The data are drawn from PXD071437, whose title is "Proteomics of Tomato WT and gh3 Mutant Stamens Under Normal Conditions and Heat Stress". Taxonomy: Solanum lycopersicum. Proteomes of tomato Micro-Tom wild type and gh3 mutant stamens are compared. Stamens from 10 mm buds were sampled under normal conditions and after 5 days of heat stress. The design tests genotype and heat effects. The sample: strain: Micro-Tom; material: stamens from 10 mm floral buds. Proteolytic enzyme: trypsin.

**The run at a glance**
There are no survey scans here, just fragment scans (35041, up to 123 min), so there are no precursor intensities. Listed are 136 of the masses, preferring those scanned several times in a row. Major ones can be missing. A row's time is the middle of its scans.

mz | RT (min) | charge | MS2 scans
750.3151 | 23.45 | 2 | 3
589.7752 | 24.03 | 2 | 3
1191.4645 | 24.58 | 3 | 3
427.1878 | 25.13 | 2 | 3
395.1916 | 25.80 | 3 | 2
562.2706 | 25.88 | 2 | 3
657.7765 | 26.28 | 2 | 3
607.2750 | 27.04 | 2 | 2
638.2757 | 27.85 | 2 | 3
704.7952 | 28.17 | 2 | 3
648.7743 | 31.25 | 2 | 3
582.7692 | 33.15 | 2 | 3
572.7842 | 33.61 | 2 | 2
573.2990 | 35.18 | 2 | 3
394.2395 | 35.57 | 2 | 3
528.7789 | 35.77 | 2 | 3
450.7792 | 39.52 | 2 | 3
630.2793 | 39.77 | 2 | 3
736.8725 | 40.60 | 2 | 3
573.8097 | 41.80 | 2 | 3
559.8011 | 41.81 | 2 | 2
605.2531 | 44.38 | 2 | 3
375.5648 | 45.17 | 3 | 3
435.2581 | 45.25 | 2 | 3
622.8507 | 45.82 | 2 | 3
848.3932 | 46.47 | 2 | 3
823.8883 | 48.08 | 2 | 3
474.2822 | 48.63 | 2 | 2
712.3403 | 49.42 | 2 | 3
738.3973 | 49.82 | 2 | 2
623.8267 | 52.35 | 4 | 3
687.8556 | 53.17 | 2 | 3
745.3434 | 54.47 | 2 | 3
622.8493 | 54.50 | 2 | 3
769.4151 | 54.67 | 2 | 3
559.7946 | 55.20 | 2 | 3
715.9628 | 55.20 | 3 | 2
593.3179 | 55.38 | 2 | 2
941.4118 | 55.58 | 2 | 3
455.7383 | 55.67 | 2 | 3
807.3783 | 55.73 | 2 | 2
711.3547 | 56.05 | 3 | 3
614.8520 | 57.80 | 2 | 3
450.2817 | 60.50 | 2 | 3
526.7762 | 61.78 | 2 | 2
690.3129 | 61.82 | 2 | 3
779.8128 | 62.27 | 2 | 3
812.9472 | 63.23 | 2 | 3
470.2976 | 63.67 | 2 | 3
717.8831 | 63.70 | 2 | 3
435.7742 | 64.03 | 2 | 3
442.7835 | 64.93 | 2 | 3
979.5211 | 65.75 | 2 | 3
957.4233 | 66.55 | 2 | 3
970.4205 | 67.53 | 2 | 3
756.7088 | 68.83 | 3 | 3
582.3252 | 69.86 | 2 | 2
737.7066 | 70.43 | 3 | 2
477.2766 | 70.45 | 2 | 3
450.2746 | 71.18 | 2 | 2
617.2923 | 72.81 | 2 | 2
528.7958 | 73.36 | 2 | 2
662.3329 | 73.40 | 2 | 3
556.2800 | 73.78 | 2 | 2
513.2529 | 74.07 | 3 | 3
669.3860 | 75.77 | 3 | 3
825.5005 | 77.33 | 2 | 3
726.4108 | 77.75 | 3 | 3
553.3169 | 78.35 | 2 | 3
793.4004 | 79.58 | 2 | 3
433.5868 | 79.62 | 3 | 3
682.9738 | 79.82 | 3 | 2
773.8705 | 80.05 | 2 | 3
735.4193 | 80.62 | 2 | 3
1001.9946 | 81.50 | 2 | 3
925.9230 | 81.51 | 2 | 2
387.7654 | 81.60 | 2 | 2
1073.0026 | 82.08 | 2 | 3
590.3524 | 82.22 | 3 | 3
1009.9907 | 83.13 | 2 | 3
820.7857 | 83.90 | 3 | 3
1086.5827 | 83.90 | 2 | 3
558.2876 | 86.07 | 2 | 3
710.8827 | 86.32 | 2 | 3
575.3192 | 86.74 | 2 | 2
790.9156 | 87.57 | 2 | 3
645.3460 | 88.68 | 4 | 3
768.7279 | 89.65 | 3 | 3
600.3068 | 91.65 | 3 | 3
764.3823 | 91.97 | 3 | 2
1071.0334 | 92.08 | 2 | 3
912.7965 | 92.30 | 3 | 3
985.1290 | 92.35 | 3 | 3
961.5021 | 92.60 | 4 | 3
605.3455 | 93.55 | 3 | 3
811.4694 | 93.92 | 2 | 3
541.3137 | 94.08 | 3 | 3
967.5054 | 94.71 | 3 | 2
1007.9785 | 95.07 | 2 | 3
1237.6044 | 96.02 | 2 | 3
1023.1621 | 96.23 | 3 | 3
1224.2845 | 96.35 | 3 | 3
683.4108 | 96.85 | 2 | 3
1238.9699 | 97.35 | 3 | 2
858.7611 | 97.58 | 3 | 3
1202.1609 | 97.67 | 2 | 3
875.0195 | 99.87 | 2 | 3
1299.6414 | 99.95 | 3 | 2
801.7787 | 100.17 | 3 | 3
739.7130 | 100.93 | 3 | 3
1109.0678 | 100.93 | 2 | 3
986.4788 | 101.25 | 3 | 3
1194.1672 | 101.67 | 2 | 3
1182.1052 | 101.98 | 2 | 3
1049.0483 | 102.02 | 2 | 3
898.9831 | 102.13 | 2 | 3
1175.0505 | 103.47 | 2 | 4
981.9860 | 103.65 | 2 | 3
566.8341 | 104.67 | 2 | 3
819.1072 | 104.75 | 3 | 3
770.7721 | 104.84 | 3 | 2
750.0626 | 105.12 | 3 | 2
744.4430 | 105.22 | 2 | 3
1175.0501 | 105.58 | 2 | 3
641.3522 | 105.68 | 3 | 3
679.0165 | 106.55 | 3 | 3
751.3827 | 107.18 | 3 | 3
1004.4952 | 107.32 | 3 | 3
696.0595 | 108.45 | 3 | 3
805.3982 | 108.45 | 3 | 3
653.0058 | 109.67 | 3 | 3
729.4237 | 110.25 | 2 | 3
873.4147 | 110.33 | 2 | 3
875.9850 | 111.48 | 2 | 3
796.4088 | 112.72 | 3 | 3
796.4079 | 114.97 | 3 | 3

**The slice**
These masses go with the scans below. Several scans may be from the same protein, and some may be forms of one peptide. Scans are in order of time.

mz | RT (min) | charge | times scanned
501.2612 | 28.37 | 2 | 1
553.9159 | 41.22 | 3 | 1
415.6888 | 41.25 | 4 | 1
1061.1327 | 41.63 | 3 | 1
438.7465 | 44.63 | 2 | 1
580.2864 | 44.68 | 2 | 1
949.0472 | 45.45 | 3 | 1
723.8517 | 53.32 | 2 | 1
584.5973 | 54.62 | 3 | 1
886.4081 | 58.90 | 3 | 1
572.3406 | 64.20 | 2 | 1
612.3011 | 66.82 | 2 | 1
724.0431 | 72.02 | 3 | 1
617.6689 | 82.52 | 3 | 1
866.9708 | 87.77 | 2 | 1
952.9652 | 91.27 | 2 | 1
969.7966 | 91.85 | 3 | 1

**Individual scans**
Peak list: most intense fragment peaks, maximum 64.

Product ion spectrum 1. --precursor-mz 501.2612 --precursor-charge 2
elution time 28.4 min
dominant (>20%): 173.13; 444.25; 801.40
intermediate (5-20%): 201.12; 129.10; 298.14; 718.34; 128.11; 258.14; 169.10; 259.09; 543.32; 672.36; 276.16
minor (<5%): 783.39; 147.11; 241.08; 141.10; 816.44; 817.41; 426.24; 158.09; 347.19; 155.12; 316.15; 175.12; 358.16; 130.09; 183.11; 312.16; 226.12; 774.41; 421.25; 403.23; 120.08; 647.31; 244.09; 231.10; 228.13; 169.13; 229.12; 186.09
Sequence: TVEEVPAEK, 99%
Source protein: Histone H2B (A0A3Q7H022)
Labelled peaks:
mz,ion
147.11,y1
276.16,y2
347.19,y3
444.25,y4
543.32,y5
672.36,y6
801.40,y7
201.12,b2
129.10,y1-H2O
130.09,y1-NH3
258.14,y2-H2O
426.24,y4-H2O
783.39,y7-H2O
183.11,b2-H2O
312.16,b3-H2O
173.13,a2
141.10,int PA-CO
169.10,int PA
229.12,int VE
231.10,int EE-CO
241.08,int EE-H2O
259.09,int EE
298.14,int PAE
358.16,int VEE

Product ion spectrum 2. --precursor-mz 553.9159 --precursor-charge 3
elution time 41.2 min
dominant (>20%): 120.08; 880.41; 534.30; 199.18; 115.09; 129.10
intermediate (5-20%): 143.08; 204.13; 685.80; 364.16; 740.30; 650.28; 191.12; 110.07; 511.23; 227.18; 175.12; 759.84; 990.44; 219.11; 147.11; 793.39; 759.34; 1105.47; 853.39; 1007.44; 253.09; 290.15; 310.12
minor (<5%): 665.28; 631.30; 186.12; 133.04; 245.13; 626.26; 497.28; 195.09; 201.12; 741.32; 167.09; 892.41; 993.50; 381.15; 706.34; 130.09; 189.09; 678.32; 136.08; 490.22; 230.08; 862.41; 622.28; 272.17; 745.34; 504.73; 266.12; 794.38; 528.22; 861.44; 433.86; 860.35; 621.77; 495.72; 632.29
Sequence: AAFAGHDHINDFC[Carbamidomethyl]GK, 99%
Source protein: Calcineurin-like phosphoesterase domain-containing protein (LOC101259706, A0A3Q7IZK1)
Labelled peaks:
mz,ion
147.11,y1
204.13,y2
364.16,y3
511.23,y4
626.26,y5
740.30,y6
853.39,y7
990.44,y8
495.72,y8++
1105.47,y9
621.77,y10++
650.28,y11++
685.80,y12++
759.34,y13++
143.08,b2
290.15,b3
129.10,y1-H2O
130.09,y1-NH3
186.12,y2-H2O
115.09,a2
167.09,int GH-CO
191.12,int AF-CO
195.09,int GH
219.11,int AF
230.08,int ND
253.09,int HD
266.12,int AGH
381.15,int AGHD
110.07,immonium H
120.08,immonium F
133.04,immonium C(cam)
622.28,y10++ isotope
759.84,y13++ isotope

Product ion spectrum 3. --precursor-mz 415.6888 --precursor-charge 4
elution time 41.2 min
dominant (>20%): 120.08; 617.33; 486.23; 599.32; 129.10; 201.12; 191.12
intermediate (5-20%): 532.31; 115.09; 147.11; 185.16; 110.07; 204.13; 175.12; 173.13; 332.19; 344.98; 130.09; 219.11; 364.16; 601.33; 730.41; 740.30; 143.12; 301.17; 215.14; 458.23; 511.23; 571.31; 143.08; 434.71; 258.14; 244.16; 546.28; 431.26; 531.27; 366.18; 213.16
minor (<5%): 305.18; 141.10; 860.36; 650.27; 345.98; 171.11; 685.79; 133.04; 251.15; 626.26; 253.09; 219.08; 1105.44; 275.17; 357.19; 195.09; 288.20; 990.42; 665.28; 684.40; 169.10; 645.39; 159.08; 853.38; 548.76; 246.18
The same neutral mass as scan 2, at another charge and at about the same time. Shared peaks include scan 2's y2, y3, y4, y5, y6, y7, y11++ and y12++.
Sequence: AAFAGHDHINDFC[Carbamidomethyl]GK, 99%
Source protein: Calcineurin-like phosphoesterase domain-containing protein (LOC101259706, A0A3Q7IZK1)
Labelled peaks:
mz,ion
147.11,y1
204.13,y2
364.16,y3
511.23,y4
626.26,y5
740.30,y6
853.38,y7
650.27,y11++
685.79,y12++
143.08,b2
129.10,y1-H2O
130.09,y1-NH3
115.09,a2
366.18,int DHI
110.07,immonium H
120.08,immonium F
133.04,immonium C(cam)

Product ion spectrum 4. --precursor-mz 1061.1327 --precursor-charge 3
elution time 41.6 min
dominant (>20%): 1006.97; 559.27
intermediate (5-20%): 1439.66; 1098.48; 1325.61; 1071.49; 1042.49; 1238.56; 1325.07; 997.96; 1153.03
Sequence: SDNSQSSGNYGAPPNGAHGGQVGYGGGYGGAPSR picked at isotope +1, 60%
Source protein: RRM domain-containing protein (LOC101260765, A0A3Q7J3B1), if the peptide is right
Labelled peaks:
mz,ion
1098.48,y12
1325.61,y14
1439.66,y16
1006.97,y22++
1042.49,y23++
1325.07,y29++
997.96,y22-H2O++

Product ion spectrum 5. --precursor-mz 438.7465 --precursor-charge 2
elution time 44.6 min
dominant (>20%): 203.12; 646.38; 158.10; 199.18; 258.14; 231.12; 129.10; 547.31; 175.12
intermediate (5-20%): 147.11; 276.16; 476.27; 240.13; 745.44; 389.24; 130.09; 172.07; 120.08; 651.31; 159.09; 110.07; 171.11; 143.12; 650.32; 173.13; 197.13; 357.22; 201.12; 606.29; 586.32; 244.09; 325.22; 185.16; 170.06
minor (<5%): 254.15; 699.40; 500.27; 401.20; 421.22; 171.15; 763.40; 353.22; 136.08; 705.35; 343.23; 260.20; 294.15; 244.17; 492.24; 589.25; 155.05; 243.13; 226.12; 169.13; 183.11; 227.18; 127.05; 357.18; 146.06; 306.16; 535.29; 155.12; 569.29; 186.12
Sequence: MVVASLEK, 99%
Source protein: Calcineurin-like phosphoesterase domain-containing protein (LOC101259706, A0A3Q7IZK1)
Labelled peaks:
mz,ion
147.11,y1
276.16,y2
389.24,y3
476.27,y4
547.31,y5
646.38,y6
745.44,y7
231.12,b2
129.10,y1-H2O
130.09,y1-NH3
258.14,y2-H2O
203.12,a2
143.12,int VA-CO
171.11,int VA
173.13,int SL-CO
183.11,int SL-H2O
201.12,int SL
243.13,int LE
401.20,int ASLE

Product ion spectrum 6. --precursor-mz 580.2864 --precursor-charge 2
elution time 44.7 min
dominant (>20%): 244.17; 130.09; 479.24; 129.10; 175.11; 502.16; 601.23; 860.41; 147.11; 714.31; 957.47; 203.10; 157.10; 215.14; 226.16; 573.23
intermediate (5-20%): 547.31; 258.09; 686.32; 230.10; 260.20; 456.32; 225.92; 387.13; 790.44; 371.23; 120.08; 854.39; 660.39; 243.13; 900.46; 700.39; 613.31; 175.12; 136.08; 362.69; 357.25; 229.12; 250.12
Sequence: TTPC[Carbamidomethyl]EDVLPK, 99%
Source protein: Calcineurin-like phosphoesterase domain-containing protein (LOC101259706, A0A3Q7IZK1)
Labelled peaks:
mz,ion
147.11,y1
244.17,y2
357.25,y3
456.32,y4
700.39,y6
860.41,y7
957.47,y8
479.24,y8++
203.10,b2
129.10,y1-H2O
130.09,y1-NH3
226.16,y2-H2O
175.11,a2
230.10,int PC[Carbamidomethyl]-CO
258.09,int PC[Carbamidomethyl]
387.13,int PC[Carbamidomethyl]E
502.16,int PC[Carbamidomethyl]ED
601.23,int PC[Carbamidomethyl]EDV
714.31,int PC[Carbamidomethyl]EDVL

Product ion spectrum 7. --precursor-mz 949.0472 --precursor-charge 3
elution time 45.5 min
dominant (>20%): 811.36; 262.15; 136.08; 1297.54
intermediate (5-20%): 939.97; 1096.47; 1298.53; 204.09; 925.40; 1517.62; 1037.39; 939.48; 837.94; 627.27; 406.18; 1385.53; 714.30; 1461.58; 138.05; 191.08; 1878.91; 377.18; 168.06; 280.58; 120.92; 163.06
Sequence: SMGGGGGSGMGGGSYQGYGGSGNNPSSYDSR, 90%
Source protein: RRM domain-containing protein (LOC101260765, A0A3Q7J3B1)
Labelled peaks:
mz,ion
262.15,y2
377.18,y3
627.27,y5
714.30,y6
811.36,y7
406.18,y7++
925.40,y8
1096.47,y10
1297.54,y13
1517.62,y15
1037.39,b14
1385.53,b17
191.08,a2
136.08,immonium Y

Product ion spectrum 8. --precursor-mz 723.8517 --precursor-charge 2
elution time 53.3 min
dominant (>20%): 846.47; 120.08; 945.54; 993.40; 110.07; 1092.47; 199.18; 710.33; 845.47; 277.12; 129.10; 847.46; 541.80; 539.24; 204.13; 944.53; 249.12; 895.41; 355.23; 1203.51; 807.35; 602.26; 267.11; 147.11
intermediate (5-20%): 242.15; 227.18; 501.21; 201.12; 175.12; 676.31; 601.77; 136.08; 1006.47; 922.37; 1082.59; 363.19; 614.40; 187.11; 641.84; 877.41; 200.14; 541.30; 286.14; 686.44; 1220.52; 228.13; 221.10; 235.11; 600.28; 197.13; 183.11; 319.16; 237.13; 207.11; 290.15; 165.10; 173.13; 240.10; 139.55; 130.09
Sequence: ILQVADMHYGDGK, 90%
Source protein: Calcineurin-like phosphoesterase domain-containing protein (LOC101259706, A0A3Q7IZK1)
Labelled peaks:
mz,ion
147.11,y1
204.13,y2
319.16,y3
539.24,y5
676.31,y6
807.35,y7
922.37,y8
993.40,y9
1092.47,y10
1220.52,y11
227.18,b2
355.23,b3
129.10,y1-H2O
130.09,y1-NH3
187.11,y2-NH3
1203.51,y11-NH3
601.77,y11-H2O++
602.26,y11-NH3++
199.18,a2
286.14,int VAD
110.07,immonium H
136.08,immonium Y
Further peaks fit a co-eluting peptide: YAEHVC[Carbamidomethyl]AGVILGR, 2+, precursor 722.87. Ions: y1 175.12, b2 235.11, b4 501.21, b5 600.28, y6 614.40, y9 944.53

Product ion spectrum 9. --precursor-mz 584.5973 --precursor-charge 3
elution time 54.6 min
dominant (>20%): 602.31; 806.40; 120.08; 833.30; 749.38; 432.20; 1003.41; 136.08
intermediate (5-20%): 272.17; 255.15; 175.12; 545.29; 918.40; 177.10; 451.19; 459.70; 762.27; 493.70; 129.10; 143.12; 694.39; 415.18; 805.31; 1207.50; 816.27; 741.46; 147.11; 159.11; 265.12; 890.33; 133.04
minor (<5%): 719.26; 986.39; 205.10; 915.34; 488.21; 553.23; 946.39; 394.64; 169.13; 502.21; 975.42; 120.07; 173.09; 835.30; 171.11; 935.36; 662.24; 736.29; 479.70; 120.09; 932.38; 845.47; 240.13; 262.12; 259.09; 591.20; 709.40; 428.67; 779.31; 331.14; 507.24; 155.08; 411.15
Sequence: none found

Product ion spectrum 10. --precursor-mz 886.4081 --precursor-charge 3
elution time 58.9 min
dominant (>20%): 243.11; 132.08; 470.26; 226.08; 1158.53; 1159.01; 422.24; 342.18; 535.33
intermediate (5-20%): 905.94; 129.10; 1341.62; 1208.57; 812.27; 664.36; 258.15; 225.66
Sequence: NQVSNVENNHEQDQEDLELFQK, 60%
Source protein: Uncharacterized protein (LOC101246948, A0A3Q7HWB3), if the peptide is right
Labelled peaks:
mz,ion
422.24,y3
535.33,y4
664.36,y5
1158.53,y19++
243.11,b2
342.18,b3
129.10,y1-H2O
258.15,y2-NH3
226.08,b2-NH3

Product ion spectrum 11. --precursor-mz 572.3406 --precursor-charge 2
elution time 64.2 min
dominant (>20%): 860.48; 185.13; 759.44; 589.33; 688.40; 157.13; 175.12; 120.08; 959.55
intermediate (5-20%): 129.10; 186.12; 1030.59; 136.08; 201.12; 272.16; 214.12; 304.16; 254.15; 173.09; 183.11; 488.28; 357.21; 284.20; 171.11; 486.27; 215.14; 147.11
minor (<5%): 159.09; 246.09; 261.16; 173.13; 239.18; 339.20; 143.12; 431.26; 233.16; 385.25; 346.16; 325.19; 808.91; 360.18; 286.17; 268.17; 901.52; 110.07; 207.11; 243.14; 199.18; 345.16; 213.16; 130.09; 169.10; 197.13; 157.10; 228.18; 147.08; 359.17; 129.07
Sequence: LAVTAVTALER, 99%
Source protein: Uncharacterized protein (LOC101246948, A0A3Q7HWB3)
Labelled peaks:
mz,ion
175.12,y1
304.16,y2
488.28,y4
589.33,y5
688.40,y6
759.44,y7
860.48,y8
959.55,y9
1030.59,y10
185.13,b2
284.20,b3
385.25,b4
157.13,a2
143.12,int AV-CO
171.11,int AV
173.09,int TA
173.13,int VT-CO
183.11,int VT-H2O
201.12,int VT
215.14,int LE-CO
243.14,int LE
254.15,int AVT-H2O
272.16,int AVT

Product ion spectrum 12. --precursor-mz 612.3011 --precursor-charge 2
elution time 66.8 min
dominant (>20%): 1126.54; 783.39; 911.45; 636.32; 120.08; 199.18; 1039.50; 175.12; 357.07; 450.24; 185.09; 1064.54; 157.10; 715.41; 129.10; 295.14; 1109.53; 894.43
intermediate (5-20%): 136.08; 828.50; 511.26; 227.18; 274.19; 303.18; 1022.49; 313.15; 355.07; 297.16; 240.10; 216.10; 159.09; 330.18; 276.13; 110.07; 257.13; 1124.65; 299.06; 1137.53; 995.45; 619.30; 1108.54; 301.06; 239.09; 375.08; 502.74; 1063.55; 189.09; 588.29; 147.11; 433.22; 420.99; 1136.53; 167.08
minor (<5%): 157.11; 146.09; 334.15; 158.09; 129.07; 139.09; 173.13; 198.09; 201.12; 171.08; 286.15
Sequence: PSQQFWFQR, 99%
Source protein: Calcineurin-like phosphoesterase domain-containing protein (LOC101259706, A0A3Q7IZK1)
Labelled peaks:
mz,ion
175.12,y1
303.18,y2
450.24,y3
636.32,y4
783.39,y5
911.45,y6
1039.50,y7
1126.54,y8
185.09,b2
313.15,b3
157.11,y1-H2O
158.09,y1-NH3
286.15,y2-NH3
433.22,y3-NH3
619.30,y4-NH3
894.43,y6-NH3
1022.49,y7-NH3
1108.54,y8-H2O
1109.53,y8-NH3
167.08,b2-H2O
295.14,b3-H2O
157.10,a2
198.09,int SQ-H2O
216.10,int SQ
257.13,int QQ
276.13,int QF
334.15,int FW
120.08,immonium F
159.09,immonium W

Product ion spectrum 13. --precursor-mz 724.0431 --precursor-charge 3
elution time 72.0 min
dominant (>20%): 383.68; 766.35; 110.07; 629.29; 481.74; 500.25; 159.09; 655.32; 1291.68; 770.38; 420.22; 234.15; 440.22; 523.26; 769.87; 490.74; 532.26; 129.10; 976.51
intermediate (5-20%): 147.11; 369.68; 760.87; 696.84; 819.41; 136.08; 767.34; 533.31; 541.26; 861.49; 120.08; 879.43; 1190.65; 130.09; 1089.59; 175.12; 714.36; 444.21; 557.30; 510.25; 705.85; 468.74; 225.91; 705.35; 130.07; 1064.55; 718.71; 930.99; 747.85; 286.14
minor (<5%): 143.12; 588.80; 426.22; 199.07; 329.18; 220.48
Sequence: RLDDEHLTTIDTQVLWSK, 99%
Source protein: Calcineurin-like phosphoesterase domain-containing protein (LOC101259706, A0A3Q7IZK1)
Labelled peaks:
mz,ion
147.11,y1
234.15,y2
420.22,y3
533.31,y4
861.49,y7
976.51,y8
1089.59,y9
1190.65,y10
1291.68,y11
500.25,b4
629.29,b5
766.35,b6
383.68,b6++
879.43,b7
440.22,b7++
490.74,b8++
541.26,b9++
655.32,b11++
705.85,b12++
769.87,b13++
819.41,b14++
129.10,y1-H2O
130.09,y1-NH3
481.74,b8-H2O++
532.26,b9-H2O++
588.80,b10-H2O++
696.84,b12-H2O++
760.87,b13-H2O++
329.18,int TQV
444.21,int DTQV
110.07,immonium H
159.09,immonium W
770.38,b13++ isotope

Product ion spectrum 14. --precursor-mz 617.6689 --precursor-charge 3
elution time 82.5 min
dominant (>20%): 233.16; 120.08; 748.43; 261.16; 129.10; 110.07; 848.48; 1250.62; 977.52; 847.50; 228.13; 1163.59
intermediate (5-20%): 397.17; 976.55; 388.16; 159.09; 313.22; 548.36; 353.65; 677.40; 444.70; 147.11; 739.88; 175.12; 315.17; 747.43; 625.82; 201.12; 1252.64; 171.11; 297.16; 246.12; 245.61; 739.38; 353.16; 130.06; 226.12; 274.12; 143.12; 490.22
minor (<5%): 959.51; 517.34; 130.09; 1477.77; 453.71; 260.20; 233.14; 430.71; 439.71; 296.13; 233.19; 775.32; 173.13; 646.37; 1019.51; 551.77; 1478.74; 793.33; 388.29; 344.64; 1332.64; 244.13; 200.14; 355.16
Sequence: LFIGGISWETTEEKLK, 99%
Source protein: RRM domain-containing protein (LOC101260765, A0A3Q7J3B1)
Labelled peaks:
mz,ion
147.11,y1
260.20,y2
388.29,y3
517.34,y4
646.37,y5
747.43,y6
848.48,y7
977.52,y8
1163.59,y9
1250.62,y10
625.82,y10++
1477.77,y13
739.38,y13++
261.16,b2
129.10,y1-H2O
130.09,y1-NH3
959.51,y8-H2O
233.16,a2
143.12,int IG-CO
171.11,int IG
173.13,int IS-CO
201.12,int IS
228.13,int IGG
246.12,int SW-CO
274.12,int SW
315.17,int GGIS
120.08,immonium F
159.09,immonium W
739.88,y13++ isotope
Further peaks fit a co-eluting peptide: HGSAHTDSIITEDKEVAELFLR, 4+, precursor 617.82. Ions: y1 175.12, b4 353.16, b5 490.22, y4 548.36, y5 677.40, y6 748.43, y7 847.50, y8 976.55

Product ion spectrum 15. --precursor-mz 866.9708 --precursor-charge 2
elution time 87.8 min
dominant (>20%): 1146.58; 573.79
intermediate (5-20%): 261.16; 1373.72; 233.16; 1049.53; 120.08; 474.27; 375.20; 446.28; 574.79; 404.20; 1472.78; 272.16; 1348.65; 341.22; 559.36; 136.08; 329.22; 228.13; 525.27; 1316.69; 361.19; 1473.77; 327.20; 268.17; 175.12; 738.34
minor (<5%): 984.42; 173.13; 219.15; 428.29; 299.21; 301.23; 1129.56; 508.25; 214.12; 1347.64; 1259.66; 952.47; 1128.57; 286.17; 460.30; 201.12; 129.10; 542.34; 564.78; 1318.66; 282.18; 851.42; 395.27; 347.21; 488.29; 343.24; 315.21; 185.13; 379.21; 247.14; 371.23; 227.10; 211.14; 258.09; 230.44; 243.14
Sequence: IFVGGLPPTLTEEGFR, 99%
Source protein: RRM domain-containing protein (LOC101260765, A0A3Q7J3B1)
Labelled peaks:
mz,ion
175.12,y1
379.21,y3
508.25,y4
738.34,y6
851.42,y7
952.47,y8
1049.53,y9
525.27,y9++
1146.58,y10
573.79,y10++
1259.66,y11
1316.69,y12
1373.72,y13
1472.78,y14
261.16,b2
474.27,b5
1128.57,y10-H2O
1129.56,y10-NH3
564.78,y10-H2O++
233.16,a2
446.28,a5
211.14,int LP
214.12,int VGG
219.15,int FV-CO
228.13,int GGL
247.14,int FV
268.17,int GLP
327.20,int VGGL
361.19,int FVGG
120.08,immonium F

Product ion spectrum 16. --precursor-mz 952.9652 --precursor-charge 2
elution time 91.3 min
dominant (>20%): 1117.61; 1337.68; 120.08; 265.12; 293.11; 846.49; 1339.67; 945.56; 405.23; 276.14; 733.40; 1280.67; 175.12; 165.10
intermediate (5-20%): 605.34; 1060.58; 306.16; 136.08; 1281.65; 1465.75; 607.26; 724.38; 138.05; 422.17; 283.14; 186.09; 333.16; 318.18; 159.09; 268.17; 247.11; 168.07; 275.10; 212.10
Sequence: EYFQGYGDVLQTVVMR, 99%
Source protein: RRM domain-containing protein (LOC101260765, A0A3Q7J3B1)
Labelled peaks:
mz,ion
175.12,y1
306.16,y2
405.23,y3
605.34,y5
733.40,y6
846.49,y7
945.56,y8
1060.58,y9
1117.61,y10
1280.67,y11
1337.68,y12
1465.75,y13
293.11,b2
724.38,y13-H2O++
275.10,b2-H2O
422.17,b3-H2O
607.26,b5-H2O
265.12,a2
186.09,int QG
276.14,int FQ
333.16,int FQG
120.08,immonium F
136.08,immonium Y

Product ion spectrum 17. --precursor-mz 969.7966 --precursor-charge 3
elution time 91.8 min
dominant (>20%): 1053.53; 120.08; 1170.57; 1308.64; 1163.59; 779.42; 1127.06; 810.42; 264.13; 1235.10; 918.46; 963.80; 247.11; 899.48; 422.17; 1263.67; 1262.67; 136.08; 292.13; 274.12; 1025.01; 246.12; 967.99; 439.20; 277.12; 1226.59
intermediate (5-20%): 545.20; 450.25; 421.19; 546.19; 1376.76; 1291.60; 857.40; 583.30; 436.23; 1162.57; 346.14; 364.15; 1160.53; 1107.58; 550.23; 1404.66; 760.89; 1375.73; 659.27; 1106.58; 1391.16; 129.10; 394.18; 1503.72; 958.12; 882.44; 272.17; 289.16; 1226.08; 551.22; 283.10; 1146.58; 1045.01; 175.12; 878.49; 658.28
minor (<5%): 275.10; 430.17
Sequence: QYFESFGNVTDVVIMYDQQTNRPR, 99%
Source protein: RRM domain-containing protein (LOC101260765, A0A3Q7J3B1)
Labelled peaks:
mz,ion
175.12,y1
272.17,y2
899.48,y7
450.25,y7++
760.89,y12++
810.42,y13++
918.46,y15++
967.99,y16++
1025.01,y17++
1053.53,y18++
1127.06,y19++
1170.57,y20++
1235.10,y21++
1308.64,y22++
292.13,b2
439.20,b3
1160.53,y9-NH3
1291.60,y10-NH3
1404.66,y11-NH3
1045.01,y18-NH3++
1226.08,y21-H2O++
1226.59,y21-NH3++
274.12,b2-H2O
275.10,b2-NH3
421.19,b3-H2O
422.17,b3-NH3
550.23,b4-H2O
551.22,b4-NH3
264.13,a2
963.80,p-H2O+++
277.12,int FE
346.14,int FES-H2O
364.15,int FES
120.08,immonium F
136.08,immonium Y
Further peaks fit a co-eluting peptide: EGNFDLVGNNVPVFFNR, 2+, precursor 969.48. Ions: y2 289.16, y3 436.23, y4 583.30, y6 779.42, y7 878.49, y9 1106.58, y10 1163.59, y11 1262.67

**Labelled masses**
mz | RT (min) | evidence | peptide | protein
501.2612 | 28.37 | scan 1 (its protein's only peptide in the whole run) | TVEEVPAEK | Histone H2B (A0A3Q7H022) (rests on one peptide)
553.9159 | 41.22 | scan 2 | AAFAGHDHINDFC[Carbamidomethyl]GK | Calcineurin-like phosphoesterase domain-containing protein (A0A3Q7IZK1)
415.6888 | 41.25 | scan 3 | AAFAGHDHINDFC[Carbamidomethyl]GK | Calcineurin-like phosphoesterase domain-containing protein (A0A3Q7IZK1)
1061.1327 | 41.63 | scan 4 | SDNSQSSGNYGAPPNGAHGGQVGYGGGYGGAPSR picked at isotope +1 (uncertain) | RRM domain-containing protein (A0A3Q7J3B1), if the peptide is right
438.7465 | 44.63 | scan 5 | MVVASLEK | Calcineurin-like phosphoesterase domain-containing protein (A0A3Q7IZK1)
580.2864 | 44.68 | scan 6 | TTPC[Carbamidomethyl]EDVLPK | Calcineurin-like phosphoesterase domain-containing protein (A0A3Q7IZK1)
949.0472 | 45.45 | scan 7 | SMGGGGGSGMGGGSYQGYGGSGNNPSSYDSR | RRM domain-containing protein (A0A3Q7J3B1)
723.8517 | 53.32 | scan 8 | ILQVADMHYGDGK | Calcineurin-like phosphoesterase domain-containing protein (A0A3Q7IZK1)
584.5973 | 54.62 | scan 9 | no label | -
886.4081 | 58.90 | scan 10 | NQVSNVENNHEQDQEDLELFQK (uncertain) | Uncharacterized protein (A0A3Q7HWB3), if the peptide is right
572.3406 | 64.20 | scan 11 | LAVTAVTALER | Uncharacterized protein (A0A3Q7HWB3)
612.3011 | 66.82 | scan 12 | PSQQFWFQR | Calcineurin-like phosphoesterase domain-containing protein (A0A3Q7IZK1)
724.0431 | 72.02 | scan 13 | RLDDEHLTTIDTQVLWSK | Calcineurin-like phosphoesterase domain-containing protein (A0A3Q7IZK1)
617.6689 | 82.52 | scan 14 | LFIGGISWETTEEKLK | RRM domain-containing protein (A0A3Q7J3B1)
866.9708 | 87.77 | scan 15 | IFVGGLPPTLTEEGFR | RRM domain-containing protein (A0A3Q7J3B1)
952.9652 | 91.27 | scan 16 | EYFQGYGDVLQTVVMR | RRM domain-containing protein (A0A3Q7J3B1)
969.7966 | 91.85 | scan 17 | QYFESFGNVTDVVIMYDQQTNRPR | RRM domain-containing protein (A0A3Q7J3B1)

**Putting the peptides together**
- Scans 2, 3, 5, 6, 8, 12 and 13: 6 peptides of Calcineurin-like phosphoesterase domain-containing protein (LOC101259706, A0A3Q7IZK1). These scans cover residues 46-68, 215-223, 293-307, 335-342 and 359-376 of its 390 residues.
- Scans 7, 14, 15, 16 and 17: 5 peptides of RRM domain-containing protein (LOC101260765, A0A3Q7J3B1). These scans cover residues 8-39, 111-150 and 197-227 of its 475 residues. Scan 4 may belong here too.